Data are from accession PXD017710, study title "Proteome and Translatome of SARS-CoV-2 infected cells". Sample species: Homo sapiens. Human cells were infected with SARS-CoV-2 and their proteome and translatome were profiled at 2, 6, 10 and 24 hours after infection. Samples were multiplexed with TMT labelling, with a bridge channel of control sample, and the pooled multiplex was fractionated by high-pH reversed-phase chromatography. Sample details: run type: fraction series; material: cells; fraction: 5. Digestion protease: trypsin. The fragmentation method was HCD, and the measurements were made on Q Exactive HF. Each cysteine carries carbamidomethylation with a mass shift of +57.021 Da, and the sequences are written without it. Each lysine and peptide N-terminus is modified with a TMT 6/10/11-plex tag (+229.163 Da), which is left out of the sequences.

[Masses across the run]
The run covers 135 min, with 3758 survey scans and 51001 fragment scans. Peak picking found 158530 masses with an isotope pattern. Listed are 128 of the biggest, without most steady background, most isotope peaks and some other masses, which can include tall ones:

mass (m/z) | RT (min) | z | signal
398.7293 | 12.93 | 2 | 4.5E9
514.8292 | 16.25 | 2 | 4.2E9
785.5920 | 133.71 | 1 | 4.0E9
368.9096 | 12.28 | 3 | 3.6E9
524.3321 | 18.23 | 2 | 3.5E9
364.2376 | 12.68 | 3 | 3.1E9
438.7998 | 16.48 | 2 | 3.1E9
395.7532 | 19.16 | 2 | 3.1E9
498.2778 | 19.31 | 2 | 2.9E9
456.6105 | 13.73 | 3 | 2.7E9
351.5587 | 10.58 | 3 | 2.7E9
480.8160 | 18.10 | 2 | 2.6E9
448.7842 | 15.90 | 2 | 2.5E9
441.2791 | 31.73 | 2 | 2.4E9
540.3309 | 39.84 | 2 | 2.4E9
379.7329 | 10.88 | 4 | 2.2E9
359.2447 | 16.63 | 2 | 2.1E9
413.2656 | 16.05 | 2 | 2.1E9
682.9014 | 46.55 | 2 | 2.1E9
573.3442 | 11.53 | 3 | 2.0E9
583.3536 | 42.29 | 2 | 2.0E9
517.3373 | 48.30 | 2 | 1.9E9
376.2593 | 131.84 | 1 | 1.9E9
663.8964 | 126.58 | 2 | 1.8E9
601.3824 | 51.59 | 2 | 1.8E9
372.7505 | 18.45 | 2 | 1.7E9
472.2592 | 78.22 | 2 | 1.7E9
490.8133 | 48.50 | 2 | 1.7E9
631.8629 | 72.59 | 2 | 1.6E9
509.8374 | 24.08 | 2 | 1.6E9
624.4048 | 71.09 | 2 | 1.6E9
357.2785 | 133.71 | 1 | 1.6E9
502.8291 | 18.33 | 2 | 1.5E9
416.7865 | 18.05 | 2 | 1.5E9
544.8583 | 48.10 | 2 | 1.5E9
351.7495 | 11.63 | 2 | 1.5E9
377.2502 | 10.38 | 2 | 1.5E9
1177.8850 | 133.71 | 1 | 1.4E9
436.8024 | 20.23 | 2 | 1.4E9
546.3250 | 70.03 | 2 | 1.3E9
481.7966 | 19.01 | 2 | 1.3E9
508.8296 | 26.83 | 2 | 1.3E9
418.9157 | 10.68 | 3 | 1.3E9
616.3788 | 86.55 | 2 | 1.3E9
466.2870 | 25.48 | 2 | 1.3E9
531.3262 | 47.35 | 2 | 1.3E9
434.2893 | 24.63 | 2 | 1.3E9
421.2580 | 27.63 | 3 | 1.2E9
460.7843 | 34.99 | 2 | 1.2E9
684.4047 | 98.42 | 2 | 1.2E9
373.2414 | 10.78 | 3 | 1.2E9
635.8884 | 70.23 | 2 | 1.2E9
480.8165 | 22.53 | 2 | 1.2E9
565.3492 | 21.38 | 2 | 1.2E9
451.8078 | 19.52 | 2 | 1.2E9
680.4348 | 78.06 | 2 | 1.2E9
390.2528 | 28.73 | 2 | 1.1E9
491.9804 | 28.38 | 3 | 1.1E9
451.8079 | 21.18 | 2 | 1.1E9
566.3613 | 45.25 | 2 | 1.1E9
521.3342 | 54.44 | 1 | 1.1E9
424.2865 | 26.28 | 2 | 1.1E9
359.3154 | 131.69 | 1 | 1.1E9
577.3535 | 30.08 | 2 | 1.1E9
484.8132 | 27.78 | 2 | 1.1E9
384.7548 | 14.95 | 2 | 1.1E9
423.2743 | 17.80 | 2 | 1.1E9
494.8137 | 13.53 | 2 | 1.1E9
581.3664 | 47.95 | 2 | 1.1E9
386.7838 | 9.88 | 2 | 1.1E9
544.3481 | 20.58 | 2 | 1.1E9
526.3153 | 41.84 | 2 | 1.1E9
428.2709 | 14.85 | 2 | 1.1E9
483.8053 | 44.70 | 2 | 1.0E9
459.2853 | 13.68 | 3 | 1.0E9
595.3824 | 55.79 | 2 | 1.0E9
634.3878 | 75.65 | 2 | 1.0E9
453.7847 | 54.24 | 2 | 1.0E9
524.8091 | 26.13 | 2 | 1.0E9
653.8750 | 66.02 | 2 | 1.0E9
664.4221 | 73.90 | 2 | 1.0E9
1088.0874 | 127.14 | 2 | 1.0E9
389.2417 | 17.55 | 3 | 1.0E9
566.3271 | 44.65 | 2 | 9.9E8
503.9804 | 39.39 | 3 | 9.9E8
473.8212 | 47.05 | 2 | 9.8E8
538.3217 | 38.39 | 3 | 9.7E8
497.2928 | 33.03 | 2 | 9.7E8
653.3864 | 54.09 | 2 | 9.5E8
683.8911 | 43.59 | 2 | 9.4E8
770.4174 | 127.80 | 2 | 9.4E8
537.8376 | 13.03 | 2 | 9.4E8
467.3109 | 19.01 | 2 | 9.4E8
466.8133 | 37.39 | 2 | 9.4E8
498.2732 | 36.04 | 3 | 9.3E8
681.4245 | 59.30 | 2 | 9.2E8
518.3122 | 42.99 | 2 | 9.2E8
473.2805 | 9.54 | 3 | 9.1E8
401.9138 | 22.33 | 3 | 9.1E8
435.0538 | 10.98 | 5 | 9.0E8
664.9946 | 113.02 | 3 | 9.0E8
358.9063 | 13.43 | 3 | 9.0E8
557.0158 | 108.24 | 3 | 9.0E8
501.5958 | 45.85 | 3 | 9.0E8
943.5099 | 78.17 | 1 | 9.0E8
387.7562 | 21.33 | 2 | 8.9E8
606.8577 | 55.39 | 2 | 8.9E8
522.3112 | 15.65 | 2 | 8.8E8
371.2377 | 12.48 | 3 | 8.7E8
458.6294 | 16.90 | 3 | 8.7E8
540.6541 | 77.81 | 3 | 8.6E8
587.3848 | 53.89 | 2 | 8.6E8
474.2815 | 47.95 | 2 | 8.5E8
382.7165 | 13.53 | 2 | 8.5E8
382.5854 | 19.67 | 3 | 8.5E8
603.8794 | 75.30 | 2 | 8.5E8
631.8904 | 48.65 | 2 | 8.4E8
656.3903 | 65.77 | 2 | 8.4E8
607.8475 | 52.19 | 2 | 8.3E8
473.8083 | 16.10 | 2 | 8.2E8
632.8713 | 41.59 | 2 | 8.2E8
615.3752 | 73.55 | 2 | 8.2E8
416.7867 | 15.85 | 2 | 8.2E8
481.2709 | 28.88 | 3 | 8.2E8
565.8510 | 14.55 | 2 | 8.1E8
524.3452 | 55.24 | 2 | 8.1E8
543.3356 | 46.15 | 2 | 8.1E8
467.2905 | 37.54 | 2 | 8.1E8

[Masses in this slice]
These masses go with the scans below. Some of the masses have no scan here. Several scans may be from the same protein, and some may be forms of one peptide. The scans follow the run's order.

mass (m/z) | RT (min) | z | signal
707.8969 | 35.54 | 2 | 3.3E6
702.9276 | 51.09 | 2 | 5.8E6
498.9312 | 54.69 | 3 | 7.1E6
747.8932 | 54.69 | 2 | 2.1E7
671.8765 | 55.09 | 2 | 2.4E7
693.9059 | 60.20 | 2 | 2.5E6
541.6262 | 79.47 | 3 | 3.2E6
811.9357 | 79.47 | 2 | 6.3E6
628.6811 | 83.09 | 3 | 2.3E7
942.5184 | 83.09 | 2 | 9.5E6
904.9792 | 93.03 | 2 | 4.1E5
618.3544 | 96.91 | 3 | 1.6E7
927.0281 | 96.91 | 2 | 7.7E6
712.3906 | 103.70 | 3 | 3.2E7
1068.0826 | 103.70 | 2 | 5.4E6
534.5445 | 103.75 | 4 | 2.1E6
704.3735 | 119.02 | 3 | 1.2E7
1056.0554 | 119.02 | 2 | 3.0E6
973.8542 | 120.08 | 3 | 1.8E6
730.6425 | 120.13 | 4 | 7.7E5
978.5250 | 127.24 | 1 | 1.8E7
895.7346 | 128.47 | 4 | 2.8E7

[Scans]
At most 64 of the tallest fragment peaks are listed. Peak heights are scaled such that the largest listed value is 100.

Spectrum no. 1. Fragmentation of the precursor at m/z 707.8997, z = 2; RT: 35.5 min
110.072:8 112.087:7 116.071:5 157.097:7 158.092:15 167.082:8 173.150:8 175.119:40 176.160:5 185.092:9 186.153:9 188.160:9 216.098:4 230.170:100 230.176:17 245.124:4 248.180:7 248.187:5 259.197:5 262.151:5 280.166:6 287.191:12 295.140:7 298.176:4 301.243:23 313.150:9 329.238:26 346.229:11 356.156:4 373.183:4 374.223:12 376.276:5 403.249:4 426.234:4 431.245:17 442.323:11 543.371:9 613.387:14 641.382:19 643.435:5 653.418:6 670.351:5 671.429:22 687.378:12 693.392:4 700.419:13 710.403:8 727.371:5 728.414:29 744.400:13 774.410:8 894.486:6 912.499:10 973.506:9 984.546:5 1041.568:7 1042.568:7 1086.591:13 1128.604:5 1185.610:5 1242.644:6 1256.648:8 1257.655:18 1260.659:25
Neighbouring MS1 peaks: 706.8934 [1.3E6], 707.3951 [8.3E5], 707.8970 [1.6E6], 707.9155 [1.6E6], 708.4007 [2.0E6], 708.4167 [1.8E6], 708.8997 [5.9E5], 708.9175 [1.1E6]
Peptide candidates:
* GSGPLSPSIQSR (prob. 0.99)
Assigned peaks:
* 112.087 = immonium R-NH3
* 158.092 = y1-NH3
* 175.119 = y1
* 230.170 = whole tag
* 245.124 = y2-NH3
* 259.197 = a1
* 262.151 = y2
* 280.166 = internal PLS-H2O
* 287.191 = b1
* 298.176 = internal PLS
* 346.229 = a2
* 373.183 = y3-NH3
* 374.223 = b2
* 403.249 = a3
* 426.234 = internal PSIQ
* 431.245 = b3
* 613.387 = a5
* 641.382 = b5
* 670.351 = y6-NH3
* 687.378 = y6
* 700.419 = a6
* 710.403 = b6-H2O
* 728.414 = b6
* 774.410 = y7
* 894.486 = b8-H2O
* 912.499 = b8
* 984.546 = y9
* 1041.568 = y10
* 1042.568 = y10 13C
* 1128.604 = y11
Probably mixed in: VLTQPSQSAVR (2+), giving b2 442.323, b3 543.371, b4 671.429, y7 744.400, y9 973.506, y10 1086.591

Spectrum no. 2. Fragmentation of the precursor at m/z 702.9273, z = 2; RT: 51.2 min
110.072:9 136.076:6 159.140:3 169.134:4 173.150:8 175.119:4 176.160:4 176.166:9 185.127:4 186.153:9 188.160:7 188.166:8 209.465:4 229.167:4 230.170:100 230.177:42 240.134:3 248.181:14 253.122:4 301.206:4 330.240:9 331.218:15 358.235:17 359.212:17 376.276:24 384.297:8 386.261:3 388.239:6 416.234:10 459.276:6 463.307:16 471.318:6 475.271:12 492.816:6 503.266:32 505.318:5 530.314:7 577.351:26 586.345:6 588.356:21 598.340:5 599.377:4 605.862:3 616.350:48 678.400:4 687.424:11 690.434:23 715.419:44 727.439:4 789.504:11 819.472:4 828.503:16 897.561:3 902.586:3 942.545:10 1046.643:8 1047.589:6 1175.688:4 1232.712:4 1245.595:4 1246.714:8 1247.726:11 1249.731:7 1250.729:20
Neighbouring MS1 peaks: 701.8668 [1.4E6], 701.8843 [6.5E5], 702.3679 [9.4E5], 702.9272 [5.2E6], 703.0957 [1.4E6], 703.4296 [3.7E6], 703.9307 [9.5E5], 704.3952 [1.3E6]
Peptide candidates:
* EGSLVINSK (prob. 0.99)
Assigned peaks:
* 230.170 = whole tag
* 331.218 = a1
* 359.212 = b1
* 376.276 = y1
* 388.239 = a2
* 416.234 = b2
* 463.307 = y2
* 475.271 = a3
* 503.266 = b3
* 577.351 = y3
* 588.356 = a4
* 598.340 = b4-H2O
* 616.350 = b4
* 687.424 = a5
* 690.434 = y4
* 715.419 = b5
* 789.504 = y5
* 828.503 = b6
* 902.586 = y6
* 942.545 = b7
* 1046.643 = y8

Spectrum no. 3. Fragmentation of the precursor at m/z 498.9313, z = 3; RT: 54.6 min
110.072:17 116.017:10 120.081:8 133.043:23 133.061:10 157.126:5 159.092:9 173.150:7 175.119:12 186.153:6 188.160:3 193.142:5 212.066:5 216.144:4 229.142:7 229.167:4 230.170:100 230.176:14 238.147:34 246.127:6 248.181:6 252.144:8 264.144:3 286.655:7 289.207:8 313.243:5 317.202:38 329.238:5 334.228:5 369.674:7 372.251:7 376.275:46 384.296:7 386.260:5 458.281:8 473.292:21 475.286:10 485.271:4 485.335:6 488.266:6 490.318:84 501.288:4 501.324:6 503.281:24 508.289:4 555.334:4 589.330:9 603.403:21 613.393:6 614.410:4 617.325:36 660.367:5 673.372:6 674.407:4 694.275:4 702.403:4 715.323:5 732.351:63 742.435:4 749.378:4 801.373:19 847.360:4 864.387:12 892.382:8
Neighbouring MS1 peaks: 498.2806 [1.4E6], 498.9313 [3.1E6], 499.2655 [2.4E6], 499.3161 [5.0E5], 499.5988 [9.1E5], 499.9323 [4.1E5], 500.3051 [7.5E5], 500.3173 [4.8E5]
Peptide candidates:
* SWNDCLNK (prob. 0.99)
Assigned peaks:
* 133.043 = immonium C(cam)
* 159.092 = immonium W
* 230.170 = whole tag
* 289.207 = a1
* 317.202 = b1
* 376.275 = y1
* 473.292 = y2-NH3
* 475.286 = a2
* 485.271 = b2-H2O
* 490.318 = y2
* 503.281 = b2
* 589.330 = a3
* 603.403 = y3
* 617.325 = b3
* 715.323 = b4-NH3
* 732.351 = b4
* 864.387 = a5
* 892.382 = b5

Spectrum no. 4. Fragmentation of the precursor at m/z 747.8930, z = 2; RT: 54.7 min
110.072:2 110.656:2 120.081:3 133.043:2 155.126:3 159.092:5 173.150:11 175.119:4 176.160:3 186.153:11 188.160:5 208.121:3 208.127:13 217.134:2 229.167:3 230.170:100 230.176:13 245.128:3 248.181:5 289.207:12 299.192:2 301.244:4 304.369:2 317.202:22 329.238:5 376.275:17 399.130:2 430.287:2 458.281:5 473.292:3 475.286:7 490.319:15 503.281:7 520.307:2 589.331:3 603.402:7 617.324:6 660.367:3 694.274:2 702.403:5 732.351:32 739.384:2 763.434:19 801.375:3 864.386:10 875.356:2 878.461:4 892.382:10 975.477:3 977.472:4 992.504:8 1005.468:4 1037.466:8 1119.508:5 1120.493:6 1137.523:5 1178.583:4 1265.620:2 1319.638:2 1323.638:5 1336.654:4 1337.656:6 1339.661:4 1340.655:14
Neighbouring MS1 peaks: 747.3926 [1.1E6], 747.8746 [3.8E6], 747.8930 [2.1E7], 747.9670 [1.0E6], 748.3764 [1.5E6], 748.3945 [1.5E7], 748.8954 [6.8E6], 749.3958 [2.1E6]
Same neutral mass as scan 3, at another charge and at about the same time. The peaks in common include that scan's b1, b2, b3, b4, b5, y1, y2 and y3.
Peptide candidates:
* SWNDCLNK (prob. 0.99)
Assigned peaks:
* 133.043 = immonium C(cam)
* 159.092 = immonium W
* 230.170 = whole tag
* 289.207 = a1
* 317.202 = b1
* 376.275 = y1
* 473.292 = y2-NH3
* 475.286 = a2
* 490.319 = y2
* 503.281 = b2
* 589.331 = a3
* 603.402 = y3
* 617.324 = b3
* 732.351 = b4
* 739.384 = p-NH3²⁺
* 763.434 = y4
* 864.386 = a5
* 875.356 = b5-NH3
* 878.461 = y5
* 892.382 = b5
* 975.477 = y6-NH3
* 977.472 = a6
* 992.504 = y6
* 1005.468 = b6
* 1119.508 = b7
* 1178.583 = y7

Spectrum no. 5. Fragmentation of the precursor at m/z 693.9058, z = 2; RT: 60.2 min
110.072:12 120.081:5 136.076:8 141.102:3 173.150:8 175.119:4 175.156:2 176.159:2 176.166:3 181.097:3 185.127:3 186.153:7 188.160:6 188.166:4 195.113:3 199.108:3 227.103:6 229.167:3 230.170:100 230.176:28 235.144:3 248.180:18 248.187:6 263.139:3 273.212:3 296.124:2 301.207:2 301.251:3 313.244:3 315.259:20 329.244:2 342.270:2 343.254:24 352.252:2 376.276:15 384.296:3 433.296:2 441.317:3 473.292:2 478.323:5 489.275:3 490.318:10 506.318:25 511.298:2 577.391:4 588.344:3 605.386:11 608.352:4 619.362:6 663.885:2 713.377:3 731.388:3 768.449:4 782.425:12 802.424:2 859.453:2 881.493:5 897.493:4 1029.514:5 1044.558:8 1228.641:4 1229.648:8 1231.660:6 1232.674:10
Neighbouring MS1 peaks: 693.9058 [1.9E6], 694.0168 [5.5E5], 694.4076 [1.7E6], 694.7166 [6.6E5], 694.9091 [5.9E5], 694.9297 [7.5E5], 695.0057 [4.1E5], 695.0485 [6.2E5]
Peptide candidates:
* IYVYENK (prob. 0.99)
Assigned peaks:
* 136.076 = immonium Y
* 230.170 = whole tag
* 315.259 = a1
* 343.254 = b1
* 376.276 = y1
* 473.292 = y2-NH3
* 478.323 = a2
* 490.318 = y2
* 506.318 = b2
* 577.391 = a3
* 605.386 = b3
* 619.362 = y3
* 768.449 = b4
* 782.425 = y4
* 881.493 = y5
* 897.493 = b5
* 1044.558 = y6

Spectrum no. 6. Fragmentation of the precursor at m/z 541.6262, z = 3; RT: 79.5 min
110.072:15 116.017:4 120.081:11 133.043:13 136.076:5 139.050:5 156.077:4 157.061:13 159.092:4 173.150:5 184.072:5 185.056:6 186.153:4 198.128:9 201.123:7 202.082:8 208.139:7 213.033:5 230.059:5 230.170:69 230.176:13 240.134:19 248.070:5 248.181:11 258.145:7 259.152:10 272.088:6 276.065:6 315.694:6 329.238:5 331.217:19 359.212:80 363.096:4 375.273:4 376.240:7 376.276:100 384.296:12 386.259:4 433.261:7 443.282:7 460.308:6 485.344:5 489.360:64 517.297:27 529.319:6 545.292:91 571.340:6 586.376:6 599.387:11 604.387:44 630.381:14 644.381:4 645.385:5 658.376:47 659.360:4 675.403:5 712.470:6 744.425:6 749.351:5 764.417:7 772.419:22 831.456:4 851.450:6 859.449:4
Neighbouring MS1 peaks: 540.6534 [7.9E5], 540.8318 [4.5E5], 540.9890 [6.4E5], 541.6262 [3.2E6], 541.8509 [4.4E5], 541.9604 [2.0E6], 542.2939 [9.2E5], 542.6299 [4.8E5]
Peptide candidates:
* EWLNSCDLK (prob. 0.99)
Assigned peaks:
* 133.043 = immonium C(cam)
* 159.092 = immonium W
* 184.072 = internal NS-H2O
* 202.082 = internal NS
* 230.059 = internal SC-H2O
* 230.170 = whole tag
* 248.070 = internal SC
* 276.065 = internal CD
* 331.217 = a1
* 359.212 = b1
* 363.096 = internal SCD
* 376.276 = y1
* 489.360 = y2
* 517.297 = a2
* 545.292 = b2
* 586.376 = y3-H2O
* 604.387 = y3
* 630.381 = a3
* 658.376 = b3
* 744.425 = a4
* 764.417 = y4
* 772.419 = b4
* 831.456 = a5
* 851.450 = y5
* 859.449 = b5

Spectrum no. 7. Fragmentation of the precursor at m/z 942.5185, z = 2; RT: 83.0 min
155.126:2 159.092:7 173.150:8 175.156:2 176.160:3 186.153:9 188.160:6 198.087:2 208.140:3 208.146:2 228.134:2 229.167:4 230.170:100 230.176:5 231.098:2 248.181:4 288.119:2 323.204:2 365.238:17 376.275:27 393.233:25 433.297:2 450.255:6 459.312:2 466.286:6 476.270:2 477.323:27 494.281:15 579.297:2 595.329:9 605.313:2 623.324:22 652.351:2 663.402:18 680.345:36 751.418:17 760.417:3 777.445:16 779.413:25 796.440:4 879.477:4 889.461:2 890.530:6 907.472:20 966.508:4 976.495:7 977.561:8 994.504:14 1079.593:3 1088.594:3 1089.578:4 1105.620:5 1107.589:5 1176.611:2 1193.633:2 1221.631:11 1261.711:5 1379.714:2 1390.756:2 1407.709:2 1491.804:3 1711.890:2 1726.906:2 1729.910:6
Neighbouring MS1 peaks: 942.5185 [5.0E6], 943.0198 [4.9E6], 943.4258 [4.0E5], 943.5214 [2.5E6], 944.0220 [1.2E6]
Peptide candidates:
* YTEGVQSLNWTK (prob. 0.99)
Assigned peaks:
* 159.092 = immonium W
* 228.134 = internal VQ
* 230.170 = whole tag
* 231.098 = internal TE
* 288.119 = internal TEG
* 365.238 = a1
* 376.275 = y1
* 393.233 = b1
* 459.312 = y2-H2O
* 466.286 = a2
* 476.270 = b2-H2O
* 477.323 = y2
* 494.281 = b2
* 595.329 = a3
* 605.313 = b3-H2O
* 623.324 = b3
* 652.351 = a4
* 663.402 = y3
* 680.345 = b4
* 751.418 = a5
* 760.417 = y4-NH3
* 777.445 = y4
* 779.413 = b5
* 879.477 = a6
* 889.461 = b6-H2O
* 890.530 = y5
* 907.472 = b6
* 966.508 = a7
* 976.495 = b7-H2O
* 977.561 = y6
* 994.504 = b7
* 1079.593 = a8
* 1088.594 = y7-NH3
* 1089.578 = b8-H2O
* 1105.620 = y7
* 1107.589 = b8
* 1193.633 = a9
* 1221.631 = b9
* 1261.711 = y9
* 1379.714 = a10
* 1390.756 = y10
* 1407.709 = b10
* 1491.804 = y11

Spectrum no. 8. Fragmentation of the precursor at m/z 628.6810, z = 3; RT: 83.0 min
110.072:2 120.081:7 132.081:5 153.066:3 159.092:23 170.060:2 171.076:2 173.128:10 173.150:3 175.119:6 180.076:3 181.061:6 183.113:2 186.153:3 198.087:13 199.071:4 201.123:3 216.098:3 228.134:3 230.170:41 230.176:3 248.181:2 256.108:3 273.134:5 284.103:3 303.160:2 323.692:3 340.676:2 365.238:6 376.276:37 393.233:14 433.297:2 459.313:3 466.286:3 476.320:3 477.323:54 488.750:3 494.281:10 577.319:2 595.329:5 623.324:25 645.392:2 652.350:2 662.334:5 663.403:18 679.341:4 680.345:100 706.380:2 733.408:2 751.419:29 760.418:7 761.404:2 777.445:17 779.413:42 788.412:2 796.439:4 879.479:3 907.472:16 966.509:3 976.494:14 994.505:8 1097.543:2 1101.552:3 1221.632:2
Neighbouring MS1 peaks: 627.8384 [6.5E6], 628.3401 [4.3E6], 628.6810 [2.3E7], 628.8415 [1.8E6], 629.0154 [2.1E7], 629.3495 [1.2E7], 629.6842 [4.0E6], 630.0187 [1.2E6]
The same neutral mass as scan 7, at another charge and at about the same time. Recurring here: that scan's b5, b6, b7, b9, y1, y2, y3 and y4.
Peptide candidates:
* YTEGVQSLNWTK (prob. 0.99)
Assigned peaks:
* 159.092 = immonium W
* 173.128 = internal SL-CO
* 183.113 = internal SL-H2O
* 198.087 = internal QS-H2O
* 201.123 = internal SL
* 216.098 = internal QS
* 228.134 = internal VQ
* 230.170 = whole tag
* 323.692 = y3-NH3²⁺
* 365.238 = a1
* 376.276 = y1
* 393.233 = b1
* 459.313 = y2-H2O
* 466.286 = a2
* 477.323 = y2
* 494.281 = b2
* 595.329 = a3
* 623.324 = b3
* 645.392 = y3-H2O
* 652.350 = a4
* 662.334 = b4-H2O
* 663.403 = y3
* 680.345 = b4
* 751.419 = a5
* 760.418 = y4-NH3
* 761.404 = b5-H2O
* 777.445 = y4
* 779.413 = b5
* 879.479 = a6
* 907.472 = b6
* 966.509 = a7
* 976.494 = b7-H2O
* 994.505 = b7
* 1221.632 = b9

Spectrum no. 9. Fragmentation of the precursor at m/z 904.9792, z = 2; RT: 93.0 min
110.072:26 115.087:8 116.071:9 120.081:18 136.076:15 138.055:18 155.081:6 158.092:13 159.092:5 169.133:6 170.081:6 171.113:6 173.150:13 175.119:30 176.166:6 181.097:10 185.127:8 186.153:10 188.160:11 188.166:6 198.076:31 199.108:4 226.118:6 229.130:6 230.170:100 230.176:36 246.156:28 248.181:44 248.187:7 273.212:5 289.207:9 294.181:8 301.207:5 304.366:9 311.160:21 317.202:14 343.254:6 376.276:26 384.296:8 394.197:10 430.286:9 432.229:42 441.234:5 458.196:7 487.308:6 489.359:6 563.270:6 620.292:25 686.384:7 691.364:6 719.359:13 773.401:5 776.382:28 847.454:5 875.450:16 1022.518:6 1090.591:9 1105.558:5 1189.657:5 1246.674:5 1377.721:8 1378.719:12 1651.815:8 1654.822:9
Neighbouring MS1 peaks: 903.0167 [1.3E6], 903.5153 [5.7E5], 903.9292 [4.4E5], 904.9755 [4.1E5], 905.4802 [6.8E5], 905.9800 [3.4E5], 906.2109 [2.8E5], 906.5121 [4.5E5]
Peptide candidates:
* SDMGVGVFTPTIEAR (prob. 0.99)
Assigned peaks:
* 120.081 = immonium F
* 158.092 = y1-NH3
* 175.119 = y1
* 229.130 = y2-NH3
* 230.170 = whole tag
* 246.156 = y2
* 289.207 = a1
* 317.202 = b1
* 432.229 = b2
* 441.234 = internal PTIE
* 563.270 = b3
* 620.292 = b4
* 686.384 = y6
* 691.364 = a5
* 719.359 = b5
* 776.382 = b6
* 847.454 = a7
* 875.450 = b7
* 1022.518 = b8
* 1090.591 = y10
* 1105.558 = b9-H2O
* 1189.657 = y11
* 1246.674 = y12
* 1377.721 = y13
* 1378.719 = y13 13C

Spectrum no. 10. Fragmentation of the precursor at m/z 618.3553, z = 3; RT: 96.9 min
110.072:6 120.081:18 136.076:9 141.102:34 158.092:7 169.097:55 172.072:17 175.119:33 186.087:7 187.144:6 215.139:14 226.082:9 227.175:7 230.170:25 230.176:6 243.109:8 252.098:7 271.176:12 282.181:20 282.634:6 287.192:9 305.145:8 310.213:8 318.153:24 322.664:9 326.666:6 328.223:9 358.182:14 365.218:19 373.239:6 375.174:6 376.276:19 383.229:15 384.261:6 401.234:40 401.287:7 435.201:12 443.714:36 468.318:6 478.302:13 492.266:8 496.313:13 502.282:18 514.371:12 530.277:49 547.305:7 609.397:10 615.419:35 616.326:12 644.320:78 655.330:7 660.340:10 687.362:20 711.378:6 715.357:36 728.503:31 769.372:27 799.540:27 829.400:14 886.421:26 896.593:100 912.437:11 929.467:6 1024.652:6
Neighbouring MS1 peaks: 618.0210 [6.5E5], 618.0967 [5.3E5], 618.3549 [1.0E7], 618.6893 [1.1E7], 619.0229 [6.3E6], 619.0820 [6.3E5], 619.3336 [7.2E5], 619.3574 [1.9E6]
Peptide candidates:
* GNENANGAPAITLLIR (prob. 0.99)
Assigned peaks:
* 141.102 = internal AP-CO
* 158.092 = y1-NH3
* 169.097 = internal AP
* 172.072 = internal NG
* 175.119 = y1
* 186.087 = internal NA
* 187.144 = internal IT-CO
* 215.139 = internal IT
* 227.175 = internal LL
* 230.170 = whole tag
* 243.109 = internal ANG
* 271.176 = y2-NH3
* 282.181 = internal PAI
* 287.192 = b1
* 310.213 = internal ITL-H2O
* 328.223 = internal ITL
* 373.239 = a2
* 383.229 = internal PAIT
* 384.261 = y3-NH3
* 401.234 = b2
* 401.287 = y3
* 496.313 = internal PAITL
* 502.282 = a3
* 514.371 = y4
* 530.277 = b3
* 609.397 = internal PAITLL
* 615.419 = y5
* 616.326 = a4
* 644.320 = b4
* 687.362 = a5
* 715.357 = b5
* 728.503 = y6
* 799.540 = y7
* 829.400 = b6
* 886.421 = b7
* 896.593 = y8
* 1024.652 = y10

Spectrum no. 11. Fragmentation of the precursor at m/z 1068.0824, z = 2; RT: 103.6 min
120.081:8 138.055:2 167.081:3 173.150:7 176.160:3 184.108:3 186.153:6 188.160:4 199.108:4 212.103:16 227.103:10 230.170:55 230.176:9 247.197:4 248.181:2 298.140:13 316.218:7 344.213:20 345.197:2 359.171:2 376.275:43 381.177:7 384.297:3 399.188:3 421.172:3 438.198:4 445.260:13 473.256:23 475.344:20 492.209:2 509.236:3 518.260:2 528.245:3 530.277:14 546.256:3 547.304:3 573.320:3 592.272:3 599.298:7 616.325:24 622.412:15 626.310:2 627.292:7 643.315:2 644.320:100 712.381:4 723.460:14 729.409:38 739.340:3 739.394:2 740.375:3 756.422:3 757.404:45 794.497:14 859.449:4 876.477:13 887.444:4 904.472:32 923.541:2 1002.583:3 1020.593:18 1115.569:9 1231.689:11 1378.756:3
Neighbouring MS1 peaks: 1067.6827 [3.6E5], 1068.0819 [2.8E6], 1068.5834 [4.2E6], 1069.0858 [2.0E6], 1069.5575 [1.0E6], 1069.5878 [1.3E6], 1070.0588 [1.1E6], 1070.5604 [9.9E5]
Peptide candidates:
* NEGNIFPNPEATFVK (prob. 0.99)
Assigned peaks:
* 120.081 = immonium F
* 184.108 = internal PN-CO
* 199.108 = internal PE-CO
* 212.103 = internal PN
* 227.103 = internal PE
* 230.170 = whole tag
* 298.140 = internal PEA
* 316.218 = a1
* 344.213 = b1
* 359.171 = internal FPN
* 376.275 = y1
* 399.188 = internal PEAT
* 438.198 = internal PNPE
* 445.260 = a2
* 473.256 = b2
* 475.344 = y2
* 509.236 = internal PNPEA
* 530.277 = b3
* 546.256 = internal PEATF
* 616.325 = a4
* 622.412 = y3
* 626.310 = b4-H2O
* 627.292 = b4-NH3
* 644.320 = b4
* 723.460 = y4
* 729.409 = a5
* 739.394 = b5-H2O
* 740.375 = b5-NH3
* 757.404 = b5
* 794.497 = y5
* 876.477 = a6
* 887.444 = b6-NH3
* 904.472 = b6
* 923.541 = y6
* 1002.583 = y7-H2O
* 1020.593 = y7
* 1115.569 = b8
* 1231.689 = y9
* 1378.756 = y10

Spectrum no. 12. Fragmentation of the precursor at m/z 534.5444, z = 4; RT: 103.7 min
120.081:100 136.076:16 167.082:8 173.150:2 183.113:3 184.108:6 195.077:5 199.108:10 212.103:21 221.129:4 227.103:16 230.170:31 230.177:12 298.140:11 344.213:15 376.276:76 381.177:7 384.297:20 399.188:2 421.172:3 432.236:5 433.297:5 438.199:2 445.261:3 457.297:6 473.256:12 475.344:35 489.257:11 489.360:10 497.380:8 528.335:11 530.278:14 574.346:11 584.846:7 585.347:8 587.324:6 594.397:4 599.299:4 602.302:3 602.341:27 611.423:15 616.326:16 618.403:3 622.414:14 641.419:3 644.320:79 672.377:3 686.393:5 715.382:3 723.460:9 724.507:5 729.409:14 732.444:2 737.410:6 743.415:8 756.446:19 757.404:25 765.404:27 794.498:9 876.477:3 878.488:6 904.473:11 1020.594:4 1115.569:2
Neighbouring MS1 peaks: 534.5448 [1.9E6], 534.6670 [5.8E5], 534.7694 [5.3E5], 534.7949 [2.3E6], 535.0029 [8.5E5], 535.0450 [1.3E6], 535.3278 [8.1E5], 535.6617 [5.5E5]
Same neutral mass as scan 11, at another charge and at about the same time. Recurring here: scan 11's b6, b8, y1, y2, y3, y4, y5 and y7.
Peptide candidates:
* NEGNIFPNPEATFVK (prob. 0.99)
Assigned peaks:
* 120.081 = immonium F
* 184.108 = internal PN-CO
* 199.108 = internal PE-CO
* 212.103 = internal PN
* 227.103 = internal PE
* 230.170 = whole tag
* 298.140 = internal PEA
* 344.213 = b1
* 376.276 = y1
* 399.188 = internal PEAT
* 438.199 = internal PNPE
* 445.261 = a2
* 473.256 = b2
* 475.344 = y2
* 530.278 = b3
* 616.326 = a4
* 622.414 = y3
* 644.320 = b4
* 723.460 = y4
* 729.409 = a5
* 757.404 = b5
* 794.498 = y5
* 876.477 = a6
* 904.473 = b6
* 1020.594 = y7
* 1115.569 = b8

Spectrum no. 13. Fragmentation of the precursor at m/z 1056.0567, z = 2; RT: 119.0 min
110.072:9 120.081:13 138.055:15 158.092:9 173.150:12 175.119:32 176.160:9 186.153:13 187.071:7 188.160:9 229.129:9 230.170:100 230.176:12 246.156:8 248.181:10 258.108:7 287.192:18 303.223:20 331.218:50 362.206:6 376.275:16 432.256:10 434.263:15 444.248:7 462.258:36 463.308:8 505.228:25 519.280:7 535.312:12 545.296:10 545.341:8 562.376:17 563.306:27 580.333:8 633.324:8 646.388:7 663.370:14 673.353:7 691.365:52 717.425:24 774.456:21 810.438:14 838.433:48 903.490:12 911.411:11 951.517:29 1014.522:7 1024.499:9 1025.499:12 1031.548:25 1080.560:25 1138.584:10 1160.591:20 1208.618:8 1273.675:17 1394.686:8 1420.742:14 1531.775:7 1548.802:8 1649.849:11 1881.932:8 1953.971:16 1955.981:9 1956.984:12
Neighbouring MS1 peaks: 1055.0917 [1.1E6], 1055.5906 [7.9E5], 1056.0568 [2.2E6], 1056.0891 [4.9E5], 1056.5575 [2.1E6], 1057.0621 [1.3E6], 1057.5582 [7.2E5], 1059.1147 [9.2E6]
Peptide candidates:
* TMTQFLEQGEATLSVAR (prob. 0.99)
Assigned peaks:
* 120.081 = immonium F
* 158.092 = y1-NH3
* 175.119 = y1
* 187.071 = internal GE
* 229.129 = y2-NH3
* 230.170 = whole tag
* 246.156 = y2
* 258.108 = internal EQ
* 303.223 = a1
* 331.218 = b1
* 432.256 = y4
* 434.263 = a2
* 444.248 = b2-H2O
* 462.258 = b2
* 535.312 = a3
* 545.296 = b3-H2O
* 545.341 = y5
* 563.306 = b3
* 646.388 = y6
* 663.370 = a4
* 673.353 = b4-H2O
* 691.365 = b4
* 717.425 = y7
* 810.438 = a5
* 838.433 = b5
* 903.490 = y9
* 951.517 = b6
* 1014.522 = y10-NH3
* 1031.548 = y10
* 1080.560 = b7
* 1160.591 = y11
* 1208.618 = b8
* 1273.675 = y12
* 1394.686 = b10
* 1420.742 = y13
* 1531.775 = y14-NH3
* 1548.802 = y14
* 1649.849 = y15

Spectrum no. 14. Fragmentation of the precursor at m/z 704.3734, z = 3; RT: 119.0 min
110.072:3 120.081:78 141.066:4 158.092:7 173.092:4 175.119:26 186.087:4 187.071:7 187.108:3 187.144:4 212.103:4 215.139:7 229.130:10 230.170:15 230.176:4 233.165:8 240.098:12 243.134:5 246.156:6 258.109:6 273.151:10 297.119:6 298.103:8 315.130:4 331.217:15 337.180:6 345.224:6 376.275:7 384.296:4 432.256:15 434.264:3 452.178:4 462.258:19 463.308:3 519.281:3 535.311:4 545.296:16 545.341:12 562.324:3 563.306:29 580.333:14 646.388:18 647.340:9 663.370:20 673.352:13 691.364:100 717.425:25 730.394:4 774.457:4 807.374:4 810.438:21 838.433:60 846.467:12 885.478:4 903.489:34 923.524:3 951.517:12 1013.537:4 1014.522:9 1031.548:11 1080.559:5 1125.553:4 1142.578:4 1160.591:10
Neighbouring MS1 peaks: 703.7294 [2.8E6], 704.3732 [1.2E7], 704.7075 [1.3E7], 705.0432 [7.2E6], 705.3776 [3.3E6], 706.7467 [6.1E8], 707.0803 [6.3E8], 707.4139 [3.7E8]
The same neutral mass as scan 13, in a different charge state and at about the same time. Recurring here: scan 13's y2, y4, y5, y6, y7, y9, y10 and y11.
Peptide candidates:
* TMTQFLEQGEATLSVAR (prob. 0.99)
Assigned peaks:
* 120.081 = immonium F
* 158.092 = y1-NH3
* 173.092 = internal AT
* 175.119 = y1
* 186.087 = internal QG
* 187.071 = internal GE
* 187.108 = internal SV
* 187.144 = internal TL-CO
* 215.139 = internal TL
* 229.130 = y2-NH3
* 230.170 = whole tag
* 240.098 = internal EQ-H2O
* 243.134 = internal LE
* 246.156 = y2
* 258.109 = internal EQ
* 297.119 = internal EQG-H2O
* 315.130 = internal EQG
* 331.217 = b1
* 345.224 = y3
* 432.256 = y4
* 434.264 = a2
* 462.258 = b2
* 535.311 = a3
* 545.296 = b3-H2O
* 545.341 = y5
* 563.306 = b3
* 646.388 = y6
* 663.370 = a4
* 673.352 = b4-H2O
* 691.364 = b4
* 717.425 = y7
* 810.438 = a5
* 838.433 = b5
* 846.467 = y8
* 885.478 = y9-H2O
* 903.489 = y9
* 923.524 = a6
* 951.517 = b6
* 1013.537 = y10-H2O
* 1014.522 = y10-NH3
* 1031.548 = y10
* 1080.559 = b7
* 1142.578 = y11-H2O
* 1160.591 = y11

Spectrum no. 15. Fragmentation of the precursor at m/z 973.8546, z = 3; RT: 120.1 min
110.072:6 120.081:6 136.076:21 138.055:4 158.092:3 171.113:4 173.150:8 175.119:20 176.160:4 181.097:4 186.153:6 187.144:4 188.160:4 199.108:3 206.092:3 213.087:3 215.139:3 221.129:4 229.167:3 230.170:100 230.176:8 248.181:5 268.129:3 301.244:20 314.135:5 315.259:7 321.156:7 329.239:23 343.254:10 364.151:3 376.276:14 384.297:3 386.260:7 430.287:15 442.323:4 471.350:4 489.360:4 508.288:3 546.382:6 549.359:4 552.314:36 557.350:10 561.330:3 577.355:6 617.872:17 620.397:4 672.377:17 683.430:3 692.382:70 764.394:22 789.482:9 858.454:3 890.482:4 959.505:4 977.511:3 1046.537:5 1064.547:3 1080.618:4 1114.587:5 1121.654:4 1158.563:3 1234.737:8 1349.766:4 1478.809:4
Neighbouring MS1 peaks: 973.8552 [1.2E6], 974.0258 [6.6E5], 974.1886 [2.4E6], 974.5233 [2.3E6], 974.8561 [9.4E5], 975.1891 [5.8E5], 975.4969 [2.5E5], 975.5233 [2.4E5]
Peptide candidates:
* VTFDPTSSYTLEDLKPDTLYR (prob. 0.99)
Assigned peaks:
* 120.081 = immonium F
* 136.076 = immonium Y
* 158.092 = y1-NH3
* 171.113 = internal PT-CO
* 175.119 = y1
* 181.097 = internal PT-H2O
* 187.144 = internal TL-CO
* 199.108 = internal PT
* 213.087 = internal DP
* 215.139 = internal TL
* 230.170 = whole tag
* 301.244 = a1
* 314.135 = internal DPT
* 321.156 = y2-NH3
* 329.239 = b1
* 364.151 = internal TFD
* 430.287 = b2
* 471.350 = internal LK
* 549.359 = a3
* 552.314 = y4
* 561.330 = y7²⁺
* 577.355 = b3
* 617.872 = y8²⁺
* 683.430 = internal DLKP
* 692.382 = b4
* 764.394 = y6
* 890.482 = b6
* 959.505 = b7-H2O
* 977.511 = b7
* 1046.537 = b8-H2O
* 1064.547 = b8
* 1114.587 = y17²⁺
* 1121.654 = y7
* 1234.737 = y8
* 1349.766 = y9
* 1478.809 = y10
Probably mixed in: IVDDWANDGWGLK (2+), giving y1 376.276, b2 442.323, y2 489.360, y3 546.382, b3 557.350, b4 672.377, y5 789.482, b5 858.454, b8 1158.563

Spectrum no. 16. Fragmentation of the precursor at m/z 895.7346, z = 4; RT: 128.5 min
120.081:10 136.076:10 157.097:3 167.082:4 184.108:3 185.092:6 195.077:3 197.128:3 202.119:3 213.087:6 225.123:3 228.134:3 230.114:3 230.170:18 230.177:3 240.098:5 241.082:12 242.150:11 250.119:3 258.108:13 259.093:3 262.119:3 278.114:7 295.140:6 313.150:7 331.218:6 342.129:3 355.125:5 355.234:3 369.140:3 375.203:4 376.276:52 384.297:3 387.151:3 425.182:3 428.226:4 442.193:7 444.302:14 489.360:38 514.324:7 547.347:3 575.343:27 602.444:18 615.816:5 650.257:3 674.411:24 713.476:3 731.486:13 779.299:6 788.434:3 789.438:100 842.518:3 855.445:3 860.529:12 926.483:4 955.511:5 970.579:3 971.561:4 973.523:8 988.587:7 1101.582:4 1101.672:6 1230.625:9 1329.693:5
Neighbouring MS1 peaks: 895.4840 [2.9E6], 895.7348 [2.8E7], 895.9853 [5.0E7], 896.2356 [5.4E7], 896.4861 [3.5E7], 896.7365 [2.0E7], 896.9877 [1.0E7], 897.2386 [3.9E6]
Peptide candidates:
* TLMVDPSQEVQENYNFLLQLQEELLK (prob. 0.99)
Assigned peaks:
* 120.081 = immonium F
* 136.076 = immonium Y
* 157.097 = internal PS-CO
* 167.082 = internal PS-H2O
* 185.092 = internal PS
* 213.087 = internal DP
* 228.134 = internal VQ
* 230.114 = internal QE-CO
* 230.170 = whole tag
* 240.098 = internal QE-H2O
* 241.082 = internal EE-H2O
* 242.150 = internal LQ
* 250.119 = internal NY-CO
* 258.108 = internal QE
* 259.093 = internal EE
* 262.119 = internal NF
* 278.114 = internal NY
* 295.140 = internal PSQ-H2O
* 313.150 = internal PSQ
* 331.218 = b1
* 355.234 = internal LLQ
* 369.140 = internal QEE-H2O
* 375.203 = internal NFL
* 376.276 = y1
* 387.151 = internal QEE
* 425.182 = internal YNF
* 442.193 = internal PSQE
* 444.302 = b2
* 489.360 = y2
* 547.347 = a3
* 575.343 = b3
* 602.444 = y3
* 674.411 = b4
* 713.476 = y4-H2O
* 731.486 = y4
* 789.438 = b5
* 842.518 = y5-H2O
* 860.529 = y5
* 955.511 = b7-H2O
* 970.579 = y6-H2O
* 971.561 = y6-NH3
* 973.523 = b7
* 988.587 = y6
* 1101.582 = b8
* 1101.672 = y7
* 1230.625 = b9
* 1329.693 = b10

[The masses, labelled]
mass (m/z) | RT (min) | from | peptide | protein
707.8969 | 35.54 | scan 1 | GSGPLSPSIQSR | PTPRF
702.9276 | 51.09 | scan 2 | EGSLVINSK | SUPT16H
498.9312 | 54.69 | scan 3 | SWNDCLNK | SUPT16H
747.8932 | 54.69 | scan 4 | SWNDCLNK | SUPT16H
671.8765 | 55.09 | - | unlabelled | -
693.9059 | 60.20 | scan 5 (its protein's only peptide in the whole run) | IYVYENK | ANKLE2 (rests on one peptide)
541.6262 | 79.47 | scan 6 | EWLNSCDLK | SUPT16H
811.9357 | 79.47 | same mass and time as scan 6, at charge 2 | EWLNSCDLK | SUPT16H
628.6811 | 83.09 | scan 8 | YTEGVQSLNWTK | SUPT16H
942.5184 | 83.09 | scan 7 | YTEGVQSLNWTK | SUPT16H
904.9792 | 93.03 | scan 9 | SDMGVGVFTPTIEAR | PTPRF
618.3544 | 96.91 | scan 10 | GNENANGAPAITLLIR | SUPT16H
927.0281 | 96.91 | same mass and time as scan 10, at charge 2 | GNENANGAPAITLLIR | SUPT16H
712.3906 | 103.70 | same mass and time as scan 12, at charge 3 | NEGNIFPNPEATFVK | SUPT16H
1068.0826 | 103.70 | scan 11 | NEGNIFPNPEATFVK | SUPT16H
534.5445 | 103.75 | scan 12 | NEGNIFPNPEATFVK | SUPT16H
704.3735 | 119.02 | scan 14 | TMTQFLEQGEATLSVAR | FAHD2A (or a close relative)
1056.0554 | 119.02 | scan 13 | TMTQFLEQGEATLSVAR | FAHD2A (or a close relative)
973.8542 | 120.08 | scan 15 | VTFDPTSSYTLEDLKPDTLYR | PTPRF
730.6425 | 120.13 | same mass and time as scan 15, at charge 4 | VTFDPTSSYTLEDLKPDTLYR | PTPRF
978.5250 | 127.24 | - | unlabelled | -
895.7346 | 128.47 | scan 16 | TLMVDPSQEVQENYNFLLQLQEELLK | SUPT16H

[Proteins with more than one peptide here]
- Scans 1, 9 and 15: 3 peptides of Receptor-type tyrosine-protein phosphatase F (PTPRF, P10586). These scans cover residues 559-579, 586-600 and 995-1006 of its 1907 residues.
- Scans 2, 3, 4, 6, 7, 8, 10, 11, 12 and 16: 7 peptides of FACT complex subunit SPT16 (SUPT16H, Q9Y5B9). These scans cover residues 93-108, 149-156, 289-314, 358-366, 582-596 and 884-904 of its 1047 residues.